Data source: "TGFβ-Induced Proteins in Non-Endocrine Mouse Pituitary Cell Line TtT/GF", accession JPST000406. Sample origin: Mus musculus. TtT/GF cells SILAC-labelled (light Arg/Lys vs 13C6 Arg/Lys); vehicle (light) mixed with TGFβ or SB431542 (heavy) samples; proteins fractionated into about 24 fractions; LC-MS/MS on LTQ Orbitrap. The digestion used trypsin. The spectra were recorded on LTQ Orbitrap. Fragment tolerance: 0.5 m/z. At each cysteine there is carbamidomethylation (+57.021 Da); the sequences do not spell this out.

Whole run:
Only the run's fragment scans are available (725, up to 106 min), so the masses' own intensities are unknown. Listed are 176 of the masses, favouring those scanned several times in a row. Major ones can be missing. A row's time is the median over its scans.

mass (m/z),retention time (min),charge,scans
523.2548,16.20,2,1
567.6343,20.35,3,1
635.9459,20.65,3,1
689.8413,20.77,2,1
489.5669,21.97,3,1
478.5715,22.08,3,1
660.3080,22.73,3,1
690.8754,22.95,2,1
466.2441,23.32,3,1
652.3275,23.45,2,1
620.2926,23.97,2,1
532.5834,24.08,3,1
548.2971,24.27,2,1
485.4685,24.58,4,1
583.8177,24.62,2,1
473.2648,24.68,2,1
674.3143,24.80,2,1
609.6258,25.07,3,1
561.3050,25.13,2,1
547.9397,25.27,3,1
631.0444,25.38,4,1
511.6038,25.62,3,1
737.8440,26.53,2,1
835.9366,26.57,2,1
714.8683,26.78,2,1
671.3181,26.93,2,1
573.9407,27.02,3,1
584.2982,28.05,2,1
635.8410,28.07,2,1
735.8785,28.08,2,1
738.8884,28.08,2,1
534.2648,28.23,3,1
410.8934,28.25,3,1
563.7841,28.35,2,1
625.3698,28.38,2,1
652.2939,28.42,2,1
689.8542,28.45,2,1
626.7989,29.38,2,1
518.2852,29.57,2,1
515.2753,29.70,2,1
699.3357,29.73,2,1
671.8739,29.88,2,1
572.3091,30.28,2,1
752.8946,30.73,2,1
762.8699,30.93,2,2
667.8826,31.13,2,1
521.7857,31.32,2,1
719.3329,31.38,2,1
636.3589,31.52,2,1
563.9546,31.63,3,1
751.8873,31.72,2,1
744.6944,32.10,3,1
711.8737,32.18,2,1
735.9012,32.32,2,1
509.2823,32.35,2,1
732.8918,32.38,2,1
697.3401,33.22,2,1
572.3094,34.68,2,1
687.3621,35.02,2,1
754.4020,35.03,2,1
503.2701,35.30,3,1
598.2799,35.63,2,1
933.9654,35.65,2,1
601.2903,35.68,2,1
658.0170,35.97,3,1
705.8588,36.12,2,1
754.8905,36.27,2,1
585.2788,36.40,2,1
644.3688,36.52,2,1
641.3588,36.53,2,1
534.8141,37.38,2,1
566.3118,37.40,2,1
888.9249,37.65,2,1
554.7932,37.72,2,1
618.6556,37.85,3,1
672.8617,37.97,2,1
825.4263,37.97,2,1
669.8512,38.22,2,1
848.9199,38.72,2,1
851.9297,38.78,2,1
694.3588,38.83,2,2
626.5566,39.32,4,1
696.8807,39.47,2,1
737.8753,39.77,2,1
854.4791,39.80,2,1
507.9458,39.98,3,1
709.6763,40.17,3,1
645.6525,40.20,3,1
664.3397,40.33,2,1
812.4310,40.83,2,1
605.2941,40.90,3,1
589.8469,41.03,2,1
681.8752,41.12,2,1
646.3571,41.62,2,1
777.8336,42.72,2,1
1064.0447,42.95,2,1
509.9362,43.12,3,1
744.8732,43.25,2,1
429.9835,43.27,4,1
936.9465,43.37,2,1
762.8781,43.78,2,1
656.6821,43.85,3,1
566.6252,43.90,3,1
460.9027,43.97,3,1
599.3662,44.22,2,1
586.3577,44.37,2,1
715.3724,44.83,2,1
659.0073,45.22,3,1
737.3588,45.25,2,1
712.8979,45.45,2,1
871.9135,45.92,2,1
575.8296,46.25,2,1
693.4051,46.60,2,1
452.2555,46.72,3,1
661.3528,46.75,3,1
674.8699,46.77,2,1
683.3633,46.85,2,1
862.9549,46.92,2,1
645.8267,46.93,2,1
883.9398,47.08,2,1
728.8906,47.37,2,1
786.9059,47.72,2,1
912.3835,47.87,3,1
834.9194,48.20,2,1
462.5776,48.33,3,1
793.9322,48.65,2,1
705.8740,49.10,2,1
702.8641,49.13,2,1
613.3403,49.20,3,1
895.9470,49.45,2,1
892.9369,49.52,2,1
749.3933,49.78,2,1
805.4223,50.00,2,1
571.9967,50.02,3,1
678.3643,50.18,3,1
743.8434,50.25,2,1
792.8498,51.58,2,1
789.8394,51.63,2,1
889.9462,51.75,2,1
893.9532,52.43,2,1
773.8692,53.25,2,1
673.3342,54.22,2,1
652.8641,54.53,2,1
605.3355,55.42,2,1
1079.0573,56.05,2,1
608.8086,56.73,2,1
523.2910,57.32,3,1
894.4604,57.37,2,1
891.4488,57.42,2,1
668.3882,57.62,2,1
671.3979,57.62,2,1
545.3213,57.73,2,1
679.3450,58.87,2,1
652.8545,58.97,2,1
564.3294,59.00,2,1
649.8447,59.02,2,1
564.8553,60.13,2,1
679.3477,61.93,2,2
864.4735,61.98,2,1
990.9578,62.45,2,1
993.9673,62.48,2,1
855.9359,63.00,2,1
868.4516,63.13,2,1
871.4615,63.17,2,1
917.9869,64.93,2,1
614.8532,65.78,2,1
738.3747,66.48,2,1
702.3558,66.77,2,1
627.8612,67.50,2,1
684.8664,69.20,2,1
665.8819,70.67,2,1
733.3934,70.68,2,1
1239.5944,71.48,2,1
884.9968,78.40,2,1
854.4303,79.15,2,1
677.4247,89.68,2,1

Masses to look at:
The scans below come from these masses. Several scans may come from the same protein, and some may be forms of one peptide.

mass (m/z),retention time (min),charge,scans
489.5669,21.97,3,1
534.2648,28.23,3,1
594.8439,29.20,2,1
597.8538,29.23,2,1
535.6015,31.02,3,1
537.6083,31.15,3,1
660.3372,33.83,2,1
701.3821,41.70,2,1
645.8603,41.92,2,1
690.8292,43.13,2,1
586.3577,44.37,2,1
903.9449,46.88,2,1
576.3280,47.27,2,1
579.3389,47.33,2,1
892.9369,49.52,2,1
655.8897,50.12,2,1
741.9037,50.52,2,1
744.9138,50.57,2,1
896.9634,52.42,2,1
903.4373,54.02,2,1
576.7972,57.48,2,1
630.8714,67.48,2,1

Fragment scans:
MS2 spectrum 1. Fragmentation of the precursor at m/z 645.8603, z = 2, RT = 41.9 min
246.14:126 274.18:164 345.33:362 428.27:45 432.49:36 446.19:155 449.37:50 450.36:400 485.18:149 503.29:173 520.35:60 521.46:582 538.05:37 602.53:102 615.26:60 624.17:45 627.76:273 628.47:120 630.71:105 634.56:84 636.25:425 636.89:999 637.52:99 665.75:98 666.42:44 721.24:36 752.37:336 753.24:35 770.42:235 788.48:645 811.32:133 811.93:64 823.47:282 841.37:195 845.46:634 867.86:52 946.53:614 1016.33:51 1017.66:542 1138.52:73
Possible sequences:
- CLATGPGIAPTVK(+6) (very strong)
From: Filamin-B (Flnb, Q80X90)
Interpreted peaks: [(246.14, "a2"), (274.18, "b2"), (345.33, "b3"), (428.27, "b4-H2O"), (432.49, "y4-H2O"), (446.19, "b4"), (450.36, "y4"), (485.18, "b5-H2O"), (503.29, "b5"), (521.46, "y5"), (634.56, "y6"), (636.89, "p-H2O^2"), (752.37, "b8-H2O"), (753.24, "b8-H2O+i"), (770.42, "b8"), (788.48, "y8"), (823.47, "b9-H2O"), (841.37, "b9"), (845.46, "y9"), (946.53, "y10"), (1017.66, "y11"), (1138.52, "b12")]

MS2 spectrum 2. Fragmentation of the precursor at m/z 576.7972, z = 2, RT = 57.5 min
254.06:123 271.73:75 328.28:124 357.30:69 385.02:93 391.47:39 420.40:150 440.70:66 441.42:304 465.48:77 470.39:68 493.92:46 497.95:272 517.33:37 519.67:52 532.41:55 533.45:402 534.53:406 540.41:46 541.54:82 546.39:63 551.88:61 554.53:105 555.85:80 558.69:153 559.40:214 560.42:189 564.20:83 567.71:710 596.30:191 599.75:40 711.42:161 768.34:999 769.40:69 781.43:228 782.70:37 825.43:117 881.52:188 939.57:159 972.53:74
Possible sequences:
- ASLLGDMHFR(+6) (very strong)
From: FMR1 autosomal homolog 2 (Fxr2, A0A991EKZ2)
Interpreted peaks: [(254.06, "b3-H2O"), (328.28, "y2"), (357.30, "a4"), (385.02, "y6^2"), (441.42, "y7^2"), (465.48, "y3"), (497.95, "y8^2"), (532.41, "y9-H2O^2"), (541.54, "y9^2"), (567.71, "p-H2O^2"), (596.30, "y4"), (711.42, "y5"), (768.34, "y6"), (769.40, "y6+i"), (825.43, "b8"), (881.52, "y7"), (972.53, "b9")]

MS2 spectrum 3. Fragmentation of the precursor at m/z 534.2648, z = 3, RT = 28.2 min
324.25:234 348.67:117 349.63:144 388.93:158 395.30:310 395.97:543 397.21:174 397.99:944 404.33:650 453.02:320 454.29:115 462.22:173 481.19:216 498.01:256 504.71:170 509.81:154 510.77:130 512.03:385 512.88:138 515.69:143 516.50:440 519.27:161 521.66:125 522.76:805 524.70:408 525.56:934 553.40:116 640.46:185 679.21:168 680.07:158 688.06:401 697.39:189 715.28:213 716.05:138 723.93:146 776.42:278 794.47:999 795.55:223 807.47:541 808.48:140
Possible sequences:
- GPGLHGCQPGSVSVDK(+6) (very strong)
From: E3 ubiquitin-protein ligase TRIM56 (Trim56, Q80VI1)
Interpreted peaks: [(397.99, "y8^2"), (404.33, "b8^2"), (453.02, "b9^2"), (454.29, "y4"), (462.22, "b5"), (481.19, "b10^2"), (519.27, "b6"), (524.70, "b11^2"), (553.40, "y5"), (640.46, "y6"), (679.21, "b7"), (697.39, "y7"), (723.93, "y14^2"), (794.47, "y8"), (795.55, "y8+i"), (807.47, "b8"), (808.48, "b8+i")]

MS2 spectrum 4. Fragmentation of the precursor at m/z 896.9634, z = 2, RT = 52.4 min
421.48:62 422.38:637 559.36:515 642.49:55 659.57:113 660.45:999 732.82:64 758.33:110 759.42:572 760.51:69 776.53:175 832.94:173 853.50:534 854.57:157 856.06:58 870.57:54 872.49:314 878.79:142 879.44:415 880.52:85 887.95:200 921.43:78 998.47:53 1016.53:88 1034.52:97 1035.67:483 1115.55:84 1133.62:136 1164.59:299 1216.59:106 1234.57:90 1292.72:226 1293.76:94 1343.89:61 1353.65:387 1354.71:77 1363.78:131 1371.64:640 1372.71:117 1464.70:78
Possible sequences:
- GALSTAQEYLVTHPSGR(+6) (very strong)
From: Advillin (Avil, O88398)
Interpreted peaks: [(422.38, "y4"), (559.36, "y5"), (642.49, "y6-H2O"), (660.45, "y6"), (732.82, "y13^2"), (758.33, "b8"), (759.42, "y7"), (760.51, "y7+i"), (776.53, "y14^2"), (832.94, "y15^2"), (872.49, "y8"), (887.95, "p-H2O^2"), (921.43, "b9"), (1016.53, "b10-H2O"), (1034.52, "b10"), (1035.67, "y9"), (1115.55, "b11-H2O"), (1133.62, "b11"), (1164.59, "y10"), (1216.59, "b12-H2O"), (1234.57, "b12"), (1292.72, "y11"), (1293.76, "y11+i"), (1343.89, "a13"), (1353.65, "b13-H2O"), (1363.78, "y12"), (1371.64, "b13"), (1372.71, "b13+i"), (1464.70, "y13")]

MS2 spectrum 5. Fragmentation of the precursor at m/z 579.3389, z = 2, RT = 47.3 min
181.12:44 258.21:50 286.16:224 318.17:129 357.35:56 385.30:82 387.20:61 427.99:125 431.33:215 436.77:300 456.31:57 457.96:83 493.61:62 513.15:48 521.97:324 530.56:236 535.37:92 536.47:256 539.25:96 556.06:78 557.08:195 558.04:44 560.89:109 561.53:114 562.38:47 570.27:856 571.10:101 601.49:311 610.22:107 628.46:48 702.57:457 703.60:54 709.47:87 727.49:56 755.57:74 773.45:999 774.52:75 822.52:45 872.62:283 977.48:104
Possible sequences:
- DGLVATAVLHR(+6) (very strong)
From: Plexin-B2 (Plxnb2, B2RXS4)
Interpreted peaks: [(181.12, "y1"), (258.21, "a3"), (286.16, "b3"), (318.17, "y2"), (357.35, "a4"), (385.30, "b4"), (387.20, "y7^2"), (427.99, "y8-H2O^2"), (431.33, "y3"), (436.77, "y8^2"), (456.31, "b5"), (493.61, "y9^2"), (521.97, "y10^2"), (530.56, "y4"), (539.25, "b6-H2O"), (570.27, "p-H2O^2"), (601.49, "y5"), (610.22, "b7-H2O"), (628.46, "b7"), (702.57, "y6"), (703.60, "y6+i"), (709.47, "b8-H2O"), (727.49, "b8"), (755.57, "y7-H2O"), (773.45, "y7"), (774.52, "y7+i"), (822.52, "b9-H2O"), (872.62, "y8"), (977.48, "b10")]

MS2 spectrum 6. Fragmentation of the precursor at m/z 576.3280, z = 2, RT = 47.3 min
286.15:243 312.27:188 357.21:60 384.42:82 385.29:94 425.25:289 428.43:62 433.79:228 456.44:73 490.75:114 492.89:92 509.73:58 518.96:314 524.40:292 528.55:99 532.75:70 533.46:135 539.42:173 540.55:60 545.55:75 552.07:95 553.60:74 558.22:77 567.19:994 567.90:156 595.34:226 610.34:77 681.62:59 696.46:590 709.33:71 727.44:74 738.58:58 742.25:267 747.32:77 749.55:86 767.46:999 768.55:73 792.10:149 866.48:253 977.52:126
Against scan 5, this peptide measures about 6.02 Da lighter. The peaks in common include that scan's b3, b4, b5, b8 and b10. Shifted by that mass: that scan's y2 to 312.27, y3 to 425.25, y4 to 524.40, y5 to 595.34, y6 to 696.46.
Possible sequences:
- DGLVATAVLHR (very strong)
From: Plexin-B2 (Plxnb2, B2RXS4)
Interpreted peaks: [(286.15, "b3"), (312.27, "y2"), (357.21, "a4"), (384.42, "y7^2"), (385.29, "b4"), (425.25, "y3"), (433.79, "y8^2"), (456.44, "b5"), (518.96, "y10^2"), (524.40, "y4"), (567.19, "p-H2O^2"), (595.34, "y5"), (610.34, "b7-H2O"), (696.46, "y6"), (709.33, "b8-H2O"), (727.44, "b8"), (767.46, "y7"), (768.55, "y7+i"), (866.48, "y8"), (977.52, "b10")]

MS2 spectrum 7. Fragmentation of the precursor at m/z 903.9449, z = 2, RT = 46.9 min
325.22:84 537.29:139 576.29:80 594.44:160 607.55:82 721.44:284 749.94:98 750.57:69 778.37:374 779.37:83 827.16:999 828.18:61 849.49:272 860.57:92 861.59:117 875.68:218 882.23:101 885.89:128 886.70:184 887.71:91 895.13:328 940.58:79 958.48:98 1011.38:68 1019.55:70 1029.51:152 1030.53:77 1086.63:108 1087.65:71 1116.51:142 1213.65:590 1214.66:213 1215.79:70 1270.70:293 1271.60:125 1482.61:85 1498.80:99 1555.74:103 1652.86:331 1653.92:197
Possible sequences:
- GPPGPMGPPGLAGPP(ox)GESGR(+6) (very weak)
From: Collagen alpha-1(I) chain (Col1a1, P11087), if the peptide is right
Interpreted peaks: [(325.22, "y3"), (537.29, "b6"), (576.29, "b7-H2O"), (594.44, "b7"), (607.55, "y13^2"), (721.44, "y7"), (749.94, "y16^2"), (778.37, "y8"), (779.37, "y8+i"), (827.16, "y18^2"), (849.49, "y9"), (875.68, "y19^2"), (895.13, "p-H2O^2"), (940.58, "b11-H2O"), (958.48, "b11"), (1011.38, "b12-H2O"), (1019.55, "y11"), (1029.51, "b12"), (1030.53, "b12+i"), (1086.63, "b13"), (1087.65, "b13+i"), (1116.51, "y12"), (1213.65, "y13"), (1214.66, "y13+i"), (1270.70, "y14"), (1271.60, "y14+i"), (1482.61, "b17"), (1498.80, "y16"), (1555.74, "y17"), (1652.86, "y18"), (1653.92, "y18+i")]

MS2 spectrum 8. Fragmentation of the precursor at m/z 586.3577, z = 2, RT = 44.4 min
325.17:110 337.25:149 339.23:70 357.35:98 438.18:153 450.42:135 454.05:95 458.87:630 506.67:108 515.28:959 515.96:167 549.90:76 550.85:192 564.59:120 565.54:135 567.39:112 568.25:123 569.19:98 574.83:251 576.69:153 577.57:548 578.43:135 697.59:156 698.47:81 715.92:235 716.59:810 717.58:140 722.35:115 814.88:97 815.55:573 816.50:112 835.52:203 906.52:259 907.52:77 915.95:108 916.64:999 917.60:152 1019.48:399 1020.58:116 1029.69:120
Possible sequences:
- AAITVEHLAIK(+6) (very strong)
From: Nucleolar RNA helicase 2 (Ddx21, Q9JIK5)
Interpreted peaks: [(337.25, "y3"), (339.23, "b4-H2O"), (357.35, "b4"), (450.42, "y4"), (458.87, "y8^2"), (515.28, "y9^2"), (550.85, "y10^2"), (567.39, "b6-H2O"), (577.57, "p-H2O^2"), (716.59, "y6"), (717.58, "y6+i"), (722.35, "b7"), (815.55, "y7"), (816.50, "y7+i"), (835.52, "b8"), (906.52, "b9"), (907.52, "b9+i"), (916.64, "y8"), (917.60, "y8+i"), (1019.48, "b10"), (1020.58, "b10+i"), (1029.69, "y9")]

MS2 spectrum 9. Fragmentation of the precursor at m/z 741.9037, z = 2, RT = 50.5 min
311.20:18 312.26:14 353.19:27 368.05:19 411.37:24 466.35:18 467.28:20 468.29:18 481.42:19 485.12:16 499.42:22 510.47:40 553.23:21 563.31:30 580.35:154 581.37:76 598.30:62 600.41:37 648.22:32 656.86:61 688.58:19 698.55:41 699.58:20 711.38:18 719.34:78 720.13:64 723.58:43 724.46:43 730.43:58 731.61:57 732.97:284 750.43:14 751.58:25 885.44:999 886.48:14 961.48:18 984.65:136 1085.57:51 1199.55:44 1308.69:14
Possible sequences:
- AVINTVPYDVVHR (very strong)
From: Trimethyllysine dioxygenase, mitochondrial (Tmlhe, Q91ZE0)
Interpreted peaks: [(411.37, "y3"), (499.42, "b5"), (510.47, "y4"), (580.35, "b6-H2O"), (598.30, "b6"), (600.41, "y10^2"), (656.86, "y11^2"), (732.97, "p-H2O^2"), (885.44, "y7"), (886.48, "y7+i"), (984.65, "y8"), (1085.57, "y9"), (1199.55, "y10")]

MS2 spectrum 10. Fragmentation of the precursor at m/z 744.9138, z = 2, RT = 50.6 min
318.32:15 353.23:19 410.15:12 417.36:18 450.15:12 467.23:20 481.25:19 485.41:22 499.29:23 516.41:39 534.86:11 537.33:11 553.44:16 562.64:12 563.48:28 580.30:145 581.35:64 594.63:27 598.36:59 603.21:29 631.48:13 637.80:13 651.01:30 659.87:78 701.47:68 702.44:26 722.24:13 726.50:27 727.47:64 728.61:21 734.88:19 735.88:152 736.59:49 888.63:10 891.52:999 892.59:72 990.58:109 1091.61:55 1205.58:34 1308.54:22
Relative to scan 9, this peptide measures about 6.02 Da heavier. Shared peaks include that scan's b6. Shifted by that mass: scan 9's y3 to 417.36, y4 to 516.41, y7 to 891.52, y8 to 990.58, y9 to 1091.61.
Possible sequences:
- AVINTVPYDVVHR(+6) (very strong)
From: Trimethyllysine dioxygenase, mitochondrial (Tmlhe, Q91ZE0)
Interpreted peaks: [(417.36, "y3"), (481.25, "b5-H2O"), (516.41, "y4"), (580.30, "b6-H2O"), (598.36, "b6"), (651.01, "y11-H2O^2"), (659.87, "y11^2"), (735.88, "p-H2O^2"), (891.52, "y7"), (892.59, "y7+i"), (990.58, "y8"), (1091.61, "y9"), (1205.58, "y10")]

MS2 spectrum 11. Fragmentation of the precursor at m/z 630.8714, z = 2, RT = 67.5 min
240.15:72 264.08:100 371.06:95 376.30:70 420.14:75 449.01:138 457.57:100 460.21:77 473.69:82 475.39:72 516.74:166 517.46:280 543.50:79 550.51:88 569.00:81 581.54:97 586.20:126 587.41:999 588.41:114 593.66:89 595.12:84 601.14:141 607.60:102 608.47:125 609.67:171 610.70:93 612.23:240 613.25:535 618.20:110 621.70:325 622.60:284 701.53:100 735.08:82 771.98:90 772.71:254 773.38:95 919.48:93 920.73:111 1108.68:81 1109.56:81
Possible sequences:
- LDLFANVVHVK(+6) (very strong)
From: Isocitrate dehydrogenase [NAD] subunit, mitochondrial (Idh3b, Q91VA7)
Interpreted peaks: [(460.21, "y8^2"), (516.74, "y9^2"), (587.41, "y5"), (588.41, "y5+i"), (621.70, "p-H2O^2"), (701.53, "y6"), (772.71, "y7"), (773.38, "b7"), (919.48, "y8"), (1108.68, "b10")]

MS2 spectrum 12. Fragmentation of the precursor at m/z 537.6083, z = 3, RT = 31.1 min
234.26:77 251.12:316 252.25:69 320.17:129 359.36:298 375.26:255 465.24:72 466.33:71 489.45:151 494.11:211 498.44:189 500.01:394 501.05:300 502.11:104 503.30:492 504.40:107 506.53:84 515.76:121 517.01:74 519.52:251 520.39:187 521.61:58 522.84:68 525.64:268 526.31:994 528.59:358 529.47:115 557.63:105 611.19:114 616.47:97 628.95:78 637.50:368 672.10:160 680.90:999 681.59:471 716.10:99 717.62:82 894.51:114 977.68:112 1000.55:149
Possible sequences:
- LHSCLPADTLQGHR(+6) (very strong)
From: Huntingtin-interacting protein 1-related protein (Hip1r, Q9JKY5) (or a close relative)
Interpreted peaks: [(251.12, "b2"), (320.17, "b3-H2O"), (359.36, "y6^2"), (375.26, "y3"), (489.45, "b9-H2O^2"), (498.44, "b9^2"), (500.01, "y13^3"), (503.30, "y4"), (504.40, "y4+i"), (557.63, "y10^2"), (611.19, "b5"), (616.47, "y5"), (637.50, "y11^2"), (672.10, "y12-H2O^2"), (680.90, "y12^2"), (716.10, "b13^2"), (717.62, "y6"), (894.51, "b8"), (1000.55, "y9")]

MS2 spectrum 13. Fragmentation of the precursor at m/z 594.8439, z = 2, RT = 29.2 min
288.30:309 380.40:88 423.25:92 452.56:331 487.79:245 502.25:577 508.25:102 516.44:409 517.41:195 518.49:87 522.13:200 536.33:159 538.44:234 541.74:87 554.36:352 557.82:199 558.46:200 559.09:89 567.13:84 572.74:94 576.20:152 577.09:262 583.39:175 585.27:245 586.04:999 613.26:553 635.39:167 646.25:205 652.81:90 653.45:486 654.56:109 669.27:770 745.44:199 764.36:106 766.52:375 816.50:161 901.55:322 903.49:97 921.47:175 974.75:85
Possible sequences:
- ITAHLVHELR (very strong)
From: 3-ketoacyl-CoA thiolase, mitochondrial (Acaa2, Q8BWT1)
Interpreted peaks: [(288.30, "y2"), (423.25, "b4"), (452.56, "y7^2"), (487.79, "y8^2"), (536.33, "b5"), (538.44, "y9^2"), (554.36, "y4"), (586.04, "p-H2O^2"), (635.39, "b6 or y5-H2O"), (653.45, "y5"), (654.56, "y5+i"), (766.52, "y6"), (901.55, "b8"), (903.49, "y7"), (974.75, "y8")]

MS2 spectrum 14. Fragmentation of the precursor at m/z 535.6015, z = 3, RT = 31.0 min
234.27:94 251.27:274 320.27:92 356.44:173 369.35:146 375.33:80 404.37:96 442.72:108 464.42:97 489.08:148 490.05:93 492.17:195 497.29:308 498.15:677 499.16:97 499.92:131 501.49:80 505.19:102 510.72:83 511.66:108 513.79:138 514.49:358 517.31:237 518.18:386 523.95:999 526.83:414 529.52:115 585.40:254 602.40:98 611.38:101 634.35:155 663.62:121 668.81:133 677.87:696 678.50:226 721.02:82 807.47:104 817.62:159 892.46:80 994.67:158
Against scan 12, this peptide measures about 6.02 Da lighter. Shared peaks include scan 12's b2 and b5. Moved by the same mass, divided by the ion's charge: scan 12's y3 to 369.35, y4 to 497.29, y6^2 to 356.44, y9 to 994.67, y11^2 to 634.35.
Possible sequences:
- LHSCLPADTLQGHR (very strong)
From: Huntingtin-interacting protein 1-related protein (Hip1r, Q9JKY5) (or a close relative)
Interpreted peaks: [(251.27, "b2"), (320.27, "b3-H2O"), (356.44, "y6^2"), (369.35, "y3"), (497.29, "y4"), (611.38, "b5"), (634.35, "y11^2"), (677.87, "y12^2"), (994.67, "y9")]

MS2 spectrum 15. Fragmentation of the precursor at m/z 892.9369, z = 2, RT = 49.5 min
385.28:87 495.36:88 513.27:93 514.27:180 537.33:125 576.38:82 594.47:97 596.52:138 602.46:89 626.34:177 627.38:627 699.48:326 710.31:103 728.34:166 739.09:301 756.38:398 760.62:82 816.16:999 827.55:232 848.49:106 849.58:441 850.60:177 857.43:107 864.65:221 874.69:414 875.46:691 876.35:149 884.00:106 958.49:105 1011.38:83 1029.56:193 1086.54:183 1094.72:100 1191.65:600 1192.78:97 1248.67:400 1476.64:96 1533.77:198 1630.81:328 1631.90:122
Possible sequences:
- GPPGPMGPPGLAGPPGESGR (very strong)
From: Collagen alpha-1(I) chain (Col1a1, P11087)
Interpreted peaks: [(537.33, "b6"), (576.38, "b7-H2O"), (594.47, "b7"), (596.52, "y13^2"), (602.46, "y6"), (699.48, "y7"), (739.09, "y16^2"), (756.38, "y8"), (816.16, "y18^2"), (827.55, "y9"), (864.65, "y19^2"), (884.00, "p-H2O^2"), (958.49, "b11"), (1029.56, "b12"), (1086.54, "b13"), (1094.72, "y12"), (1191.65, "y13"), (1192.78, "y13+i"), (1248.67, "y14"), (1476.64, "y16"), (1533.77, "y17"), (1630.81, "y18"), (1631.90, "y18+i")]

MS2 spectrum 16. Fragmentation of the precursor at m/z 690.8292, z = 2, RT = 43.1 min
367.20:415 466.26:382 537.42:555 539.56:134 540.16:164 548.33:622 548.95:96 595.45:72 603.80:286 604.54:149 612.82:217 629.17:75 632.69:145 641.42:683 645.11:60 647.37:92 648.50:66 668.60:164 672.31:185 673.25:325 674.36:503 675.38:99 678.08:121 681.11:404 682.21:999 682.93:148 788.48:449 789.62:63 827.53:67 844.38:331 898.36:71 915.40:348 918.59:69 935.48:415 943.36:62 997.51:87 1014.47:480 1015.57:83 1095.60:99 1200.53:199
Possible sequences:
- VGECFNHAVWR(+6) (very strong)
From: Phosphatidylinositol-3-phosphatase SAC1 (Sacm1l, Q9EP69)
Interpreted peaks: [(367.20, "y2"), (466.26, "y3"), (537.42, "y4"), (548.33, "y8^2"), (603.80, "y9-H2O^2"), (612.82, "y9^2"), (641.42, "y10^2"), (674.36, "y5"), (675.38, "y5+i"), (682.21, "p-H2O^2"), (788.48, "y6"), (789.62, "y6+i"), (844.38, "b7"), (898.36, "b8-NH3"), (915.40, "b8"), (918.59, "y7-NH3"), (935.48, "y7"), (997.51, "b9-NH3"), (1014.47, "b9"), (1015.57, "b9+i"), (1095.60, "y8"), (1200.53, "b10")]

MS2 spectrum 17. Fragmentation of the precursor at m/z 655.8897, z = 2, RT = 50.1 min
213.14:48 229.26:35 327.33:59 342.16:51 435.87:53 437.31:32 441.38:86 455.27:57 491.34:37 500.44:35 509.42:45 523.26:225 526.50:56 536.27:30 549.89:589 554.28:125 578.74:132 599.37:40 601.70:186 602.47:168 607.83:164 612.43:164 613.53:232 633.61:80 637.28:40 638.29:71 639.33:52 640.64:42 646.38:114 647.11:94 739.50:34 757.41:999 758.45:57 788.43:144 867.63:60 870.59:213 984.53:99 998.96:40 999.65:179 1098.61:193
Possible sequences:
- LVVELPHPVSSK(+6) (very strong)
From: Prostaglandin reductase-3 (Ptgr3, Q8BGC4)
Interpreted peaks: [(213.14, "b2"), (327.33, "y3"), (435.87, "y8^2"), (441.38, "b4"), (491.34, "y9-H2O^2"), (500.44, "y9^2"), (523.26, "y5"), (526.50, "a5"), (536.27, "b5-H2O"), (549.89, "y10^2"), (554.28, "b5"), (599.37, "y11^2"), (647.11, "p-H2O^2"), (739.50, "y7-H2O"), (757.41, "y7"), (758.45, "y7+i"), (788.43, "b7"), (867.63, "b8-H2O"), (870.59, "y8"), (984.53, "b9"), (999.65, "y9"), (1098.61, "y10")]

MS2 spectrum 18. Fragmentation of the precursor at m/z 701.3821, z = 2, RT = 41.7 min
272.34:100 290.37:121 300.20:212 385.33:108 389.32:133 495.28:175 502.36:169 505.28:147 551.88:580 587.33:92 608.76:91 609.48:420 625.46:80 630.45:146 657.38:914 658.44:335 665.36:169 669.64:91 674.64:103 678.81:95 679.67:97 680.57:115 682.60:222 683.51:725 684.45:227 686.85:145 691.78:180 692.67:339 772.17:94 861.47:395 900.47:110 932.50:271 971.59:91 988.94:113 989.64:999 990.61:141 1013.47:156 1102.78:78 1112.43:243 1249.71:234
Possible sequences:
- LADIGACAQIVHK(+6) (very strong)
From: Cystathionine gamma-lyase (Cth, Q8VCN5)
Interpreted peaks: [(272.34, "a3 or y2-H2O"), (290.37, "y2"), (300.20, "b3"), (385.33, "a4"), (389.32, "y3"), (495.28, "y9^2"), (502.36, "y4"), (551.88, "y10^2"), (609.48, "y11^2"), (625.46, "b12^2"), (630.45, "y5"), (692.67, "p-H2O^2"), (861.47, "y7"), (900.47, "b9"), (932.50, "y8"), (971.59, "y9-H2O"), (989.64, "y9"), (990.61, "y9+i"), (1013.47, "b10"), (1102.78, "y10"), (1249.71, "b12")]

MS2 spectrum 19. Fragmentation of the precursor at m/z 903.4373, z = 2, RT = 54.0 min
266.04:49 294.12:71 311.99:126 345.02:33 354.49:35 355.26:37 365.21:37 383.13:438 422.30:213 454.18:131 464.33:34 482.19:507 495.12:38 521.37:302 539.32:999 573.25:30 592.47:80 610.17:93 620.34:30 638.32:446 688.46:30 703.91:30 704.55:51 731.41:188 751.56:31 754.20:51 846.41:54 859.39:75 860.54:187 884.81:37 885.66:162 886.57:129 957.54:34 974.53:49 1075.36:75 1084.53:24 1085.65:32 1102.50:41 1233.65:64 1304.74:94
Possible sequences:
- LWMAAMQQDPVASSHK(+6) (strong)
From: Glutathione S-transferase omega-1 (Gsto1, O09131)
Interpreted peaks: [(464.33, "y4"), (573.25, "b5"), (688.46, "y13^2"), (704.55, "b6"), (731.41, "y7"), (846.41, "y8"), (957.54, "y9-NH3"), (974.53, "y9"), (1075.36, "b9"), (1084.53, "y10-H2O"), (1085.65, "y10-NH3"), (1102.50, "y10"), (1233.65, "y11"), (1304.74, "y12")]

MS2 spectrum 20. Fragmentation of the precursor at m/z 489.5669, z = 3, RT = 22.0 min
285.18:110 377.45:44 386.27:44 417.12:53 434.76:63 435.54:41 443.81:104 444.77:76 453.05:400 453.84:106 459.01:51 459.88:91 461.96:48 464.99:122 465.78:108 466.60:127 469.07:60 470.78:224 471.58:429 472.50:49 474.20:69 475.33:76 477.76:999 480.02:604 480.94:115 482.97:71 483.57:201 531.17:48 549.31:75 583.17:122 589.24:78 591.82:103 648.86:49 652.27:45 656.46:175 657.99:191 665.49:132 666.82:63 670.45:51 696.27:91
Possible sequences:
- HFYTFTNEHHK(+6) (very strong)
From: Exosome complex exonuclease RRP44 (Dis3, Q9CSH3)
Interpreted peaks: [(285.18, "b2"), (386.27, "y6^2"), (459.88, "y7^2"), (549.31, "b4"), (591.82, "y9^2"), (656.46, "y10-H2O^2"), (657.99, "b10^2"), (665.49, "y10^2"), (670.45, "y5"), (696.27, "b5")]

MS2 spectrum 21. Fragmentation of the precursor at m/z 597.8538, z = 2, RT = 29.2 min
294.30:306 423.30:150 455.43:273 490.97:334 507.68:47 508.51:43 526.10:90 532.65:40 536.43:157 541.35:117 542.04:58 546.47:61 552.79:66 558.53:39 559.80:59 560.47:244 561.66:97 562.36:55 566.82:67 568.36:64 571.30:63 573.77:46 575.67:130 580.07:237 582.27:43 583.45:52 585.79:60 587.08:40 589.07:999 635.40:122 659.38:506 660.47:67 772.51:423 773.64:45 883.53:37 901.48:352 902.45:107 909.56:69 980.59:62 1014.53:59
Against scan 13, this peptide measures about 6.02 Da heavier. The peaks in common include that scan's b5 and b8. Shifted by that mass: scan 13's y2 to 294.30, y4 to 560.47, y5 to 659.38, y6 to 772.51, y7 to 909.56.
Possible sequences:
- ITAHLVHELR(+6) (very strong)
From: 3-ketoacyl-CoA thiolase, mitochondrial (Acaa2, Q8BWT1)
Interpreted peaks: [(294.30, "y2"), (423.30, "y3 or b4"), (455.43, "y7^2"), (490.97, "y8^2"), (536.43, "b5"), (541.35, "y9^2"), (560.47, "y4"), (561.66, "y4+i"), (589.07, "p-H2O^2"), (635.40, "b6"), (659.38, "y5"), (660.47, "y5+i"), (772.51, "y6"), (773.64, "y6+i"), (883.53, "b8-H2O"), (901.48, "b8"), (902.45, "b8+i"), (909.56, "y7"), (980.59, "y8"), (1014.53, "b9")]

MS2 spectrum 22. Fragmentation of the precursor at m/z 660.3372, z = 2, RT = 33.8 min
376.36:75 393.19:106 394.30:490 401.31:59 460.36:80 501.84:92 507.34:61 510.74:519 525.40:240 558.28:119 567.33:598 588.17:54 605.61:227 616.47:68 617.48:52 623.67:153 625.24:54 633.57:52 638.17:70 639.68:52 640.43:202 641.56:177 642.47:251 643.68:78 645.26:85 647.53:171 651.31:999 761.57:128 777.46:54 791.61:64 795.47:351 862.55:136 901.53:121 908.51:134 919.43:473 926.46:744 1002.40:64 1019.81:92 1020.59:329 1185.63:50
Possible sequences:
- GEITGTVHMPSGK(+6) (very strong)
From: Filamin-B (Flnb, Q80X90)
Interpreted peaks: [(376.36, "y4-H2O"), (394.30, "y4"), (401.31, "b4"), (460.36, "y9^2"), (501.84, "y10-H2O^2"), (507.34, "y5-H2O"), (510.74, "y10^2"), (525.40, "y5"), (567.33, "y11^2"), (640.43, "b7-H2O"), (651.31, "p-H2O^2"), (761.57, "y7"), (777.46, "b8-H2O"), (795.47, "b8"), (862.55, "y8"), (901.53, "y9-H2O"), (908.51, "b9-H2O"), (919.43, "y9"), (926.46, "b9"), (1020.59, "y10")]

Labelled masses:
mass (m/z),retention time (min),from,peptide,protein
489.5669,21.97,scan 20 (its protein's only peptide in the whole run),HFYTFTNEHHK(+6),Dis3 (rests on one peptide)
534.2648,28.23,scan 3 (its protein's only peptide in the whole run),GPGLHGCQPGSVSVDK(+6),Trim56 (rests on one peptide)
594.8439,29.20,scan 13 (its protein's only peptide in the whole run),ITAHLVHELR,Acaa2 (rests on one peptide)
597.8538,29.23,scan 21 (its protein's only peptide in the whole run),ITAHLVHELR(+6),Acaa2 (rests on one peptide)
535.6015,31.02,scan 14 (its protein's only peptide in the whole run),LHSCLPADTLQGHR,Hip1r (or a close relative) (rests on one peptide)
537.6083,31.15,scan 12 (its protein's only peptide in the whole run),LHSCLPADTLQGHR(+6),Hip1r (or a close relative) (rests on one peptide)
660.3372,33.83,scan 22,GEITGTVHMPSGK(+6),Flnb
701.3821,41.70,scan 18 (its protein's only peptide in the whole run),LADIGACAQIVHK(+6),Cth (rests on one peptide)
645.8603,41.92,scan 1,CLATGPGIAPTVK(+6),Flnb
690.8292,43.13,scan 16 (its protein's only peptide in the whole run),VGECFNHAVWR(+6),Sacm1l (rests on one peptide)
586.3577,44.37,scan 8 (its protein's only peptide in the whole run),AAITVEHLAIK(+6),Ddx21 (rests on one peptide)
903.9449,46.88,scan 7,GPPGPMGPPGLAGPP(ox)GESGR(+6) (only a guess),"Col1a1, if the peptide is right"
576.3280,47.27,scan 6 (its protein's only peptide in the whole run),DGLVATAVLHR,Plxnb2 (rests on one peptide)
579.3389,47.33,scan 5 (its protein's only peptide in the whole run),DGLVATAVLHR(+6),Plxnb2 (rests on one peptide)
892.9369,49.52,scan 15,GPPGPMGPPGLAGPPGESGR,Col1a1
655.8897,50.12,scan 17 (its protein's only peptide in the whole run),LVVELPHPVSSK(+6),Ptgr3 (rests on one peptide)
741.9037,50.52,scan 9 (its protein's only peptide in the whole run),AVINTVPYDVVHR,Tmlhe (rests on one peptide)
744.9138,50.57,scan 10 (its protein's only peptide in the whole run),AVINTVPYDVVHR(+6),Tmlhe (rests on one peptide)
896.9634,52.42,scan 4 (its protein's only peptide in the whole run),GALSTAQEYLVTHPSGR(+6),Avil (rests on one peptide)
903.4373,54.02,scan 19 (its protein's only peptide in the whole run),LWMAAMQQDPVASSHK(+6),Gsto1 (rests on one peptide)
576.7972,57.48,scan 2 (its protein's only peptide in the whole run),ASLLGDMHFR(+6),Fxr2 (rests on one peptide)
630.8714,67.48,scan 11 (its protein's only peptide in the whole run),LDLFANVVHVK(+6),Idh3b (rests on one peptide)

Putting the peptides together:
- Scans 1 and 22: 2 peptides of Filamin-B (Flnb, Q80X90). These scans cover residues 1617-1629 and 1758-1770 of its 2602 residues.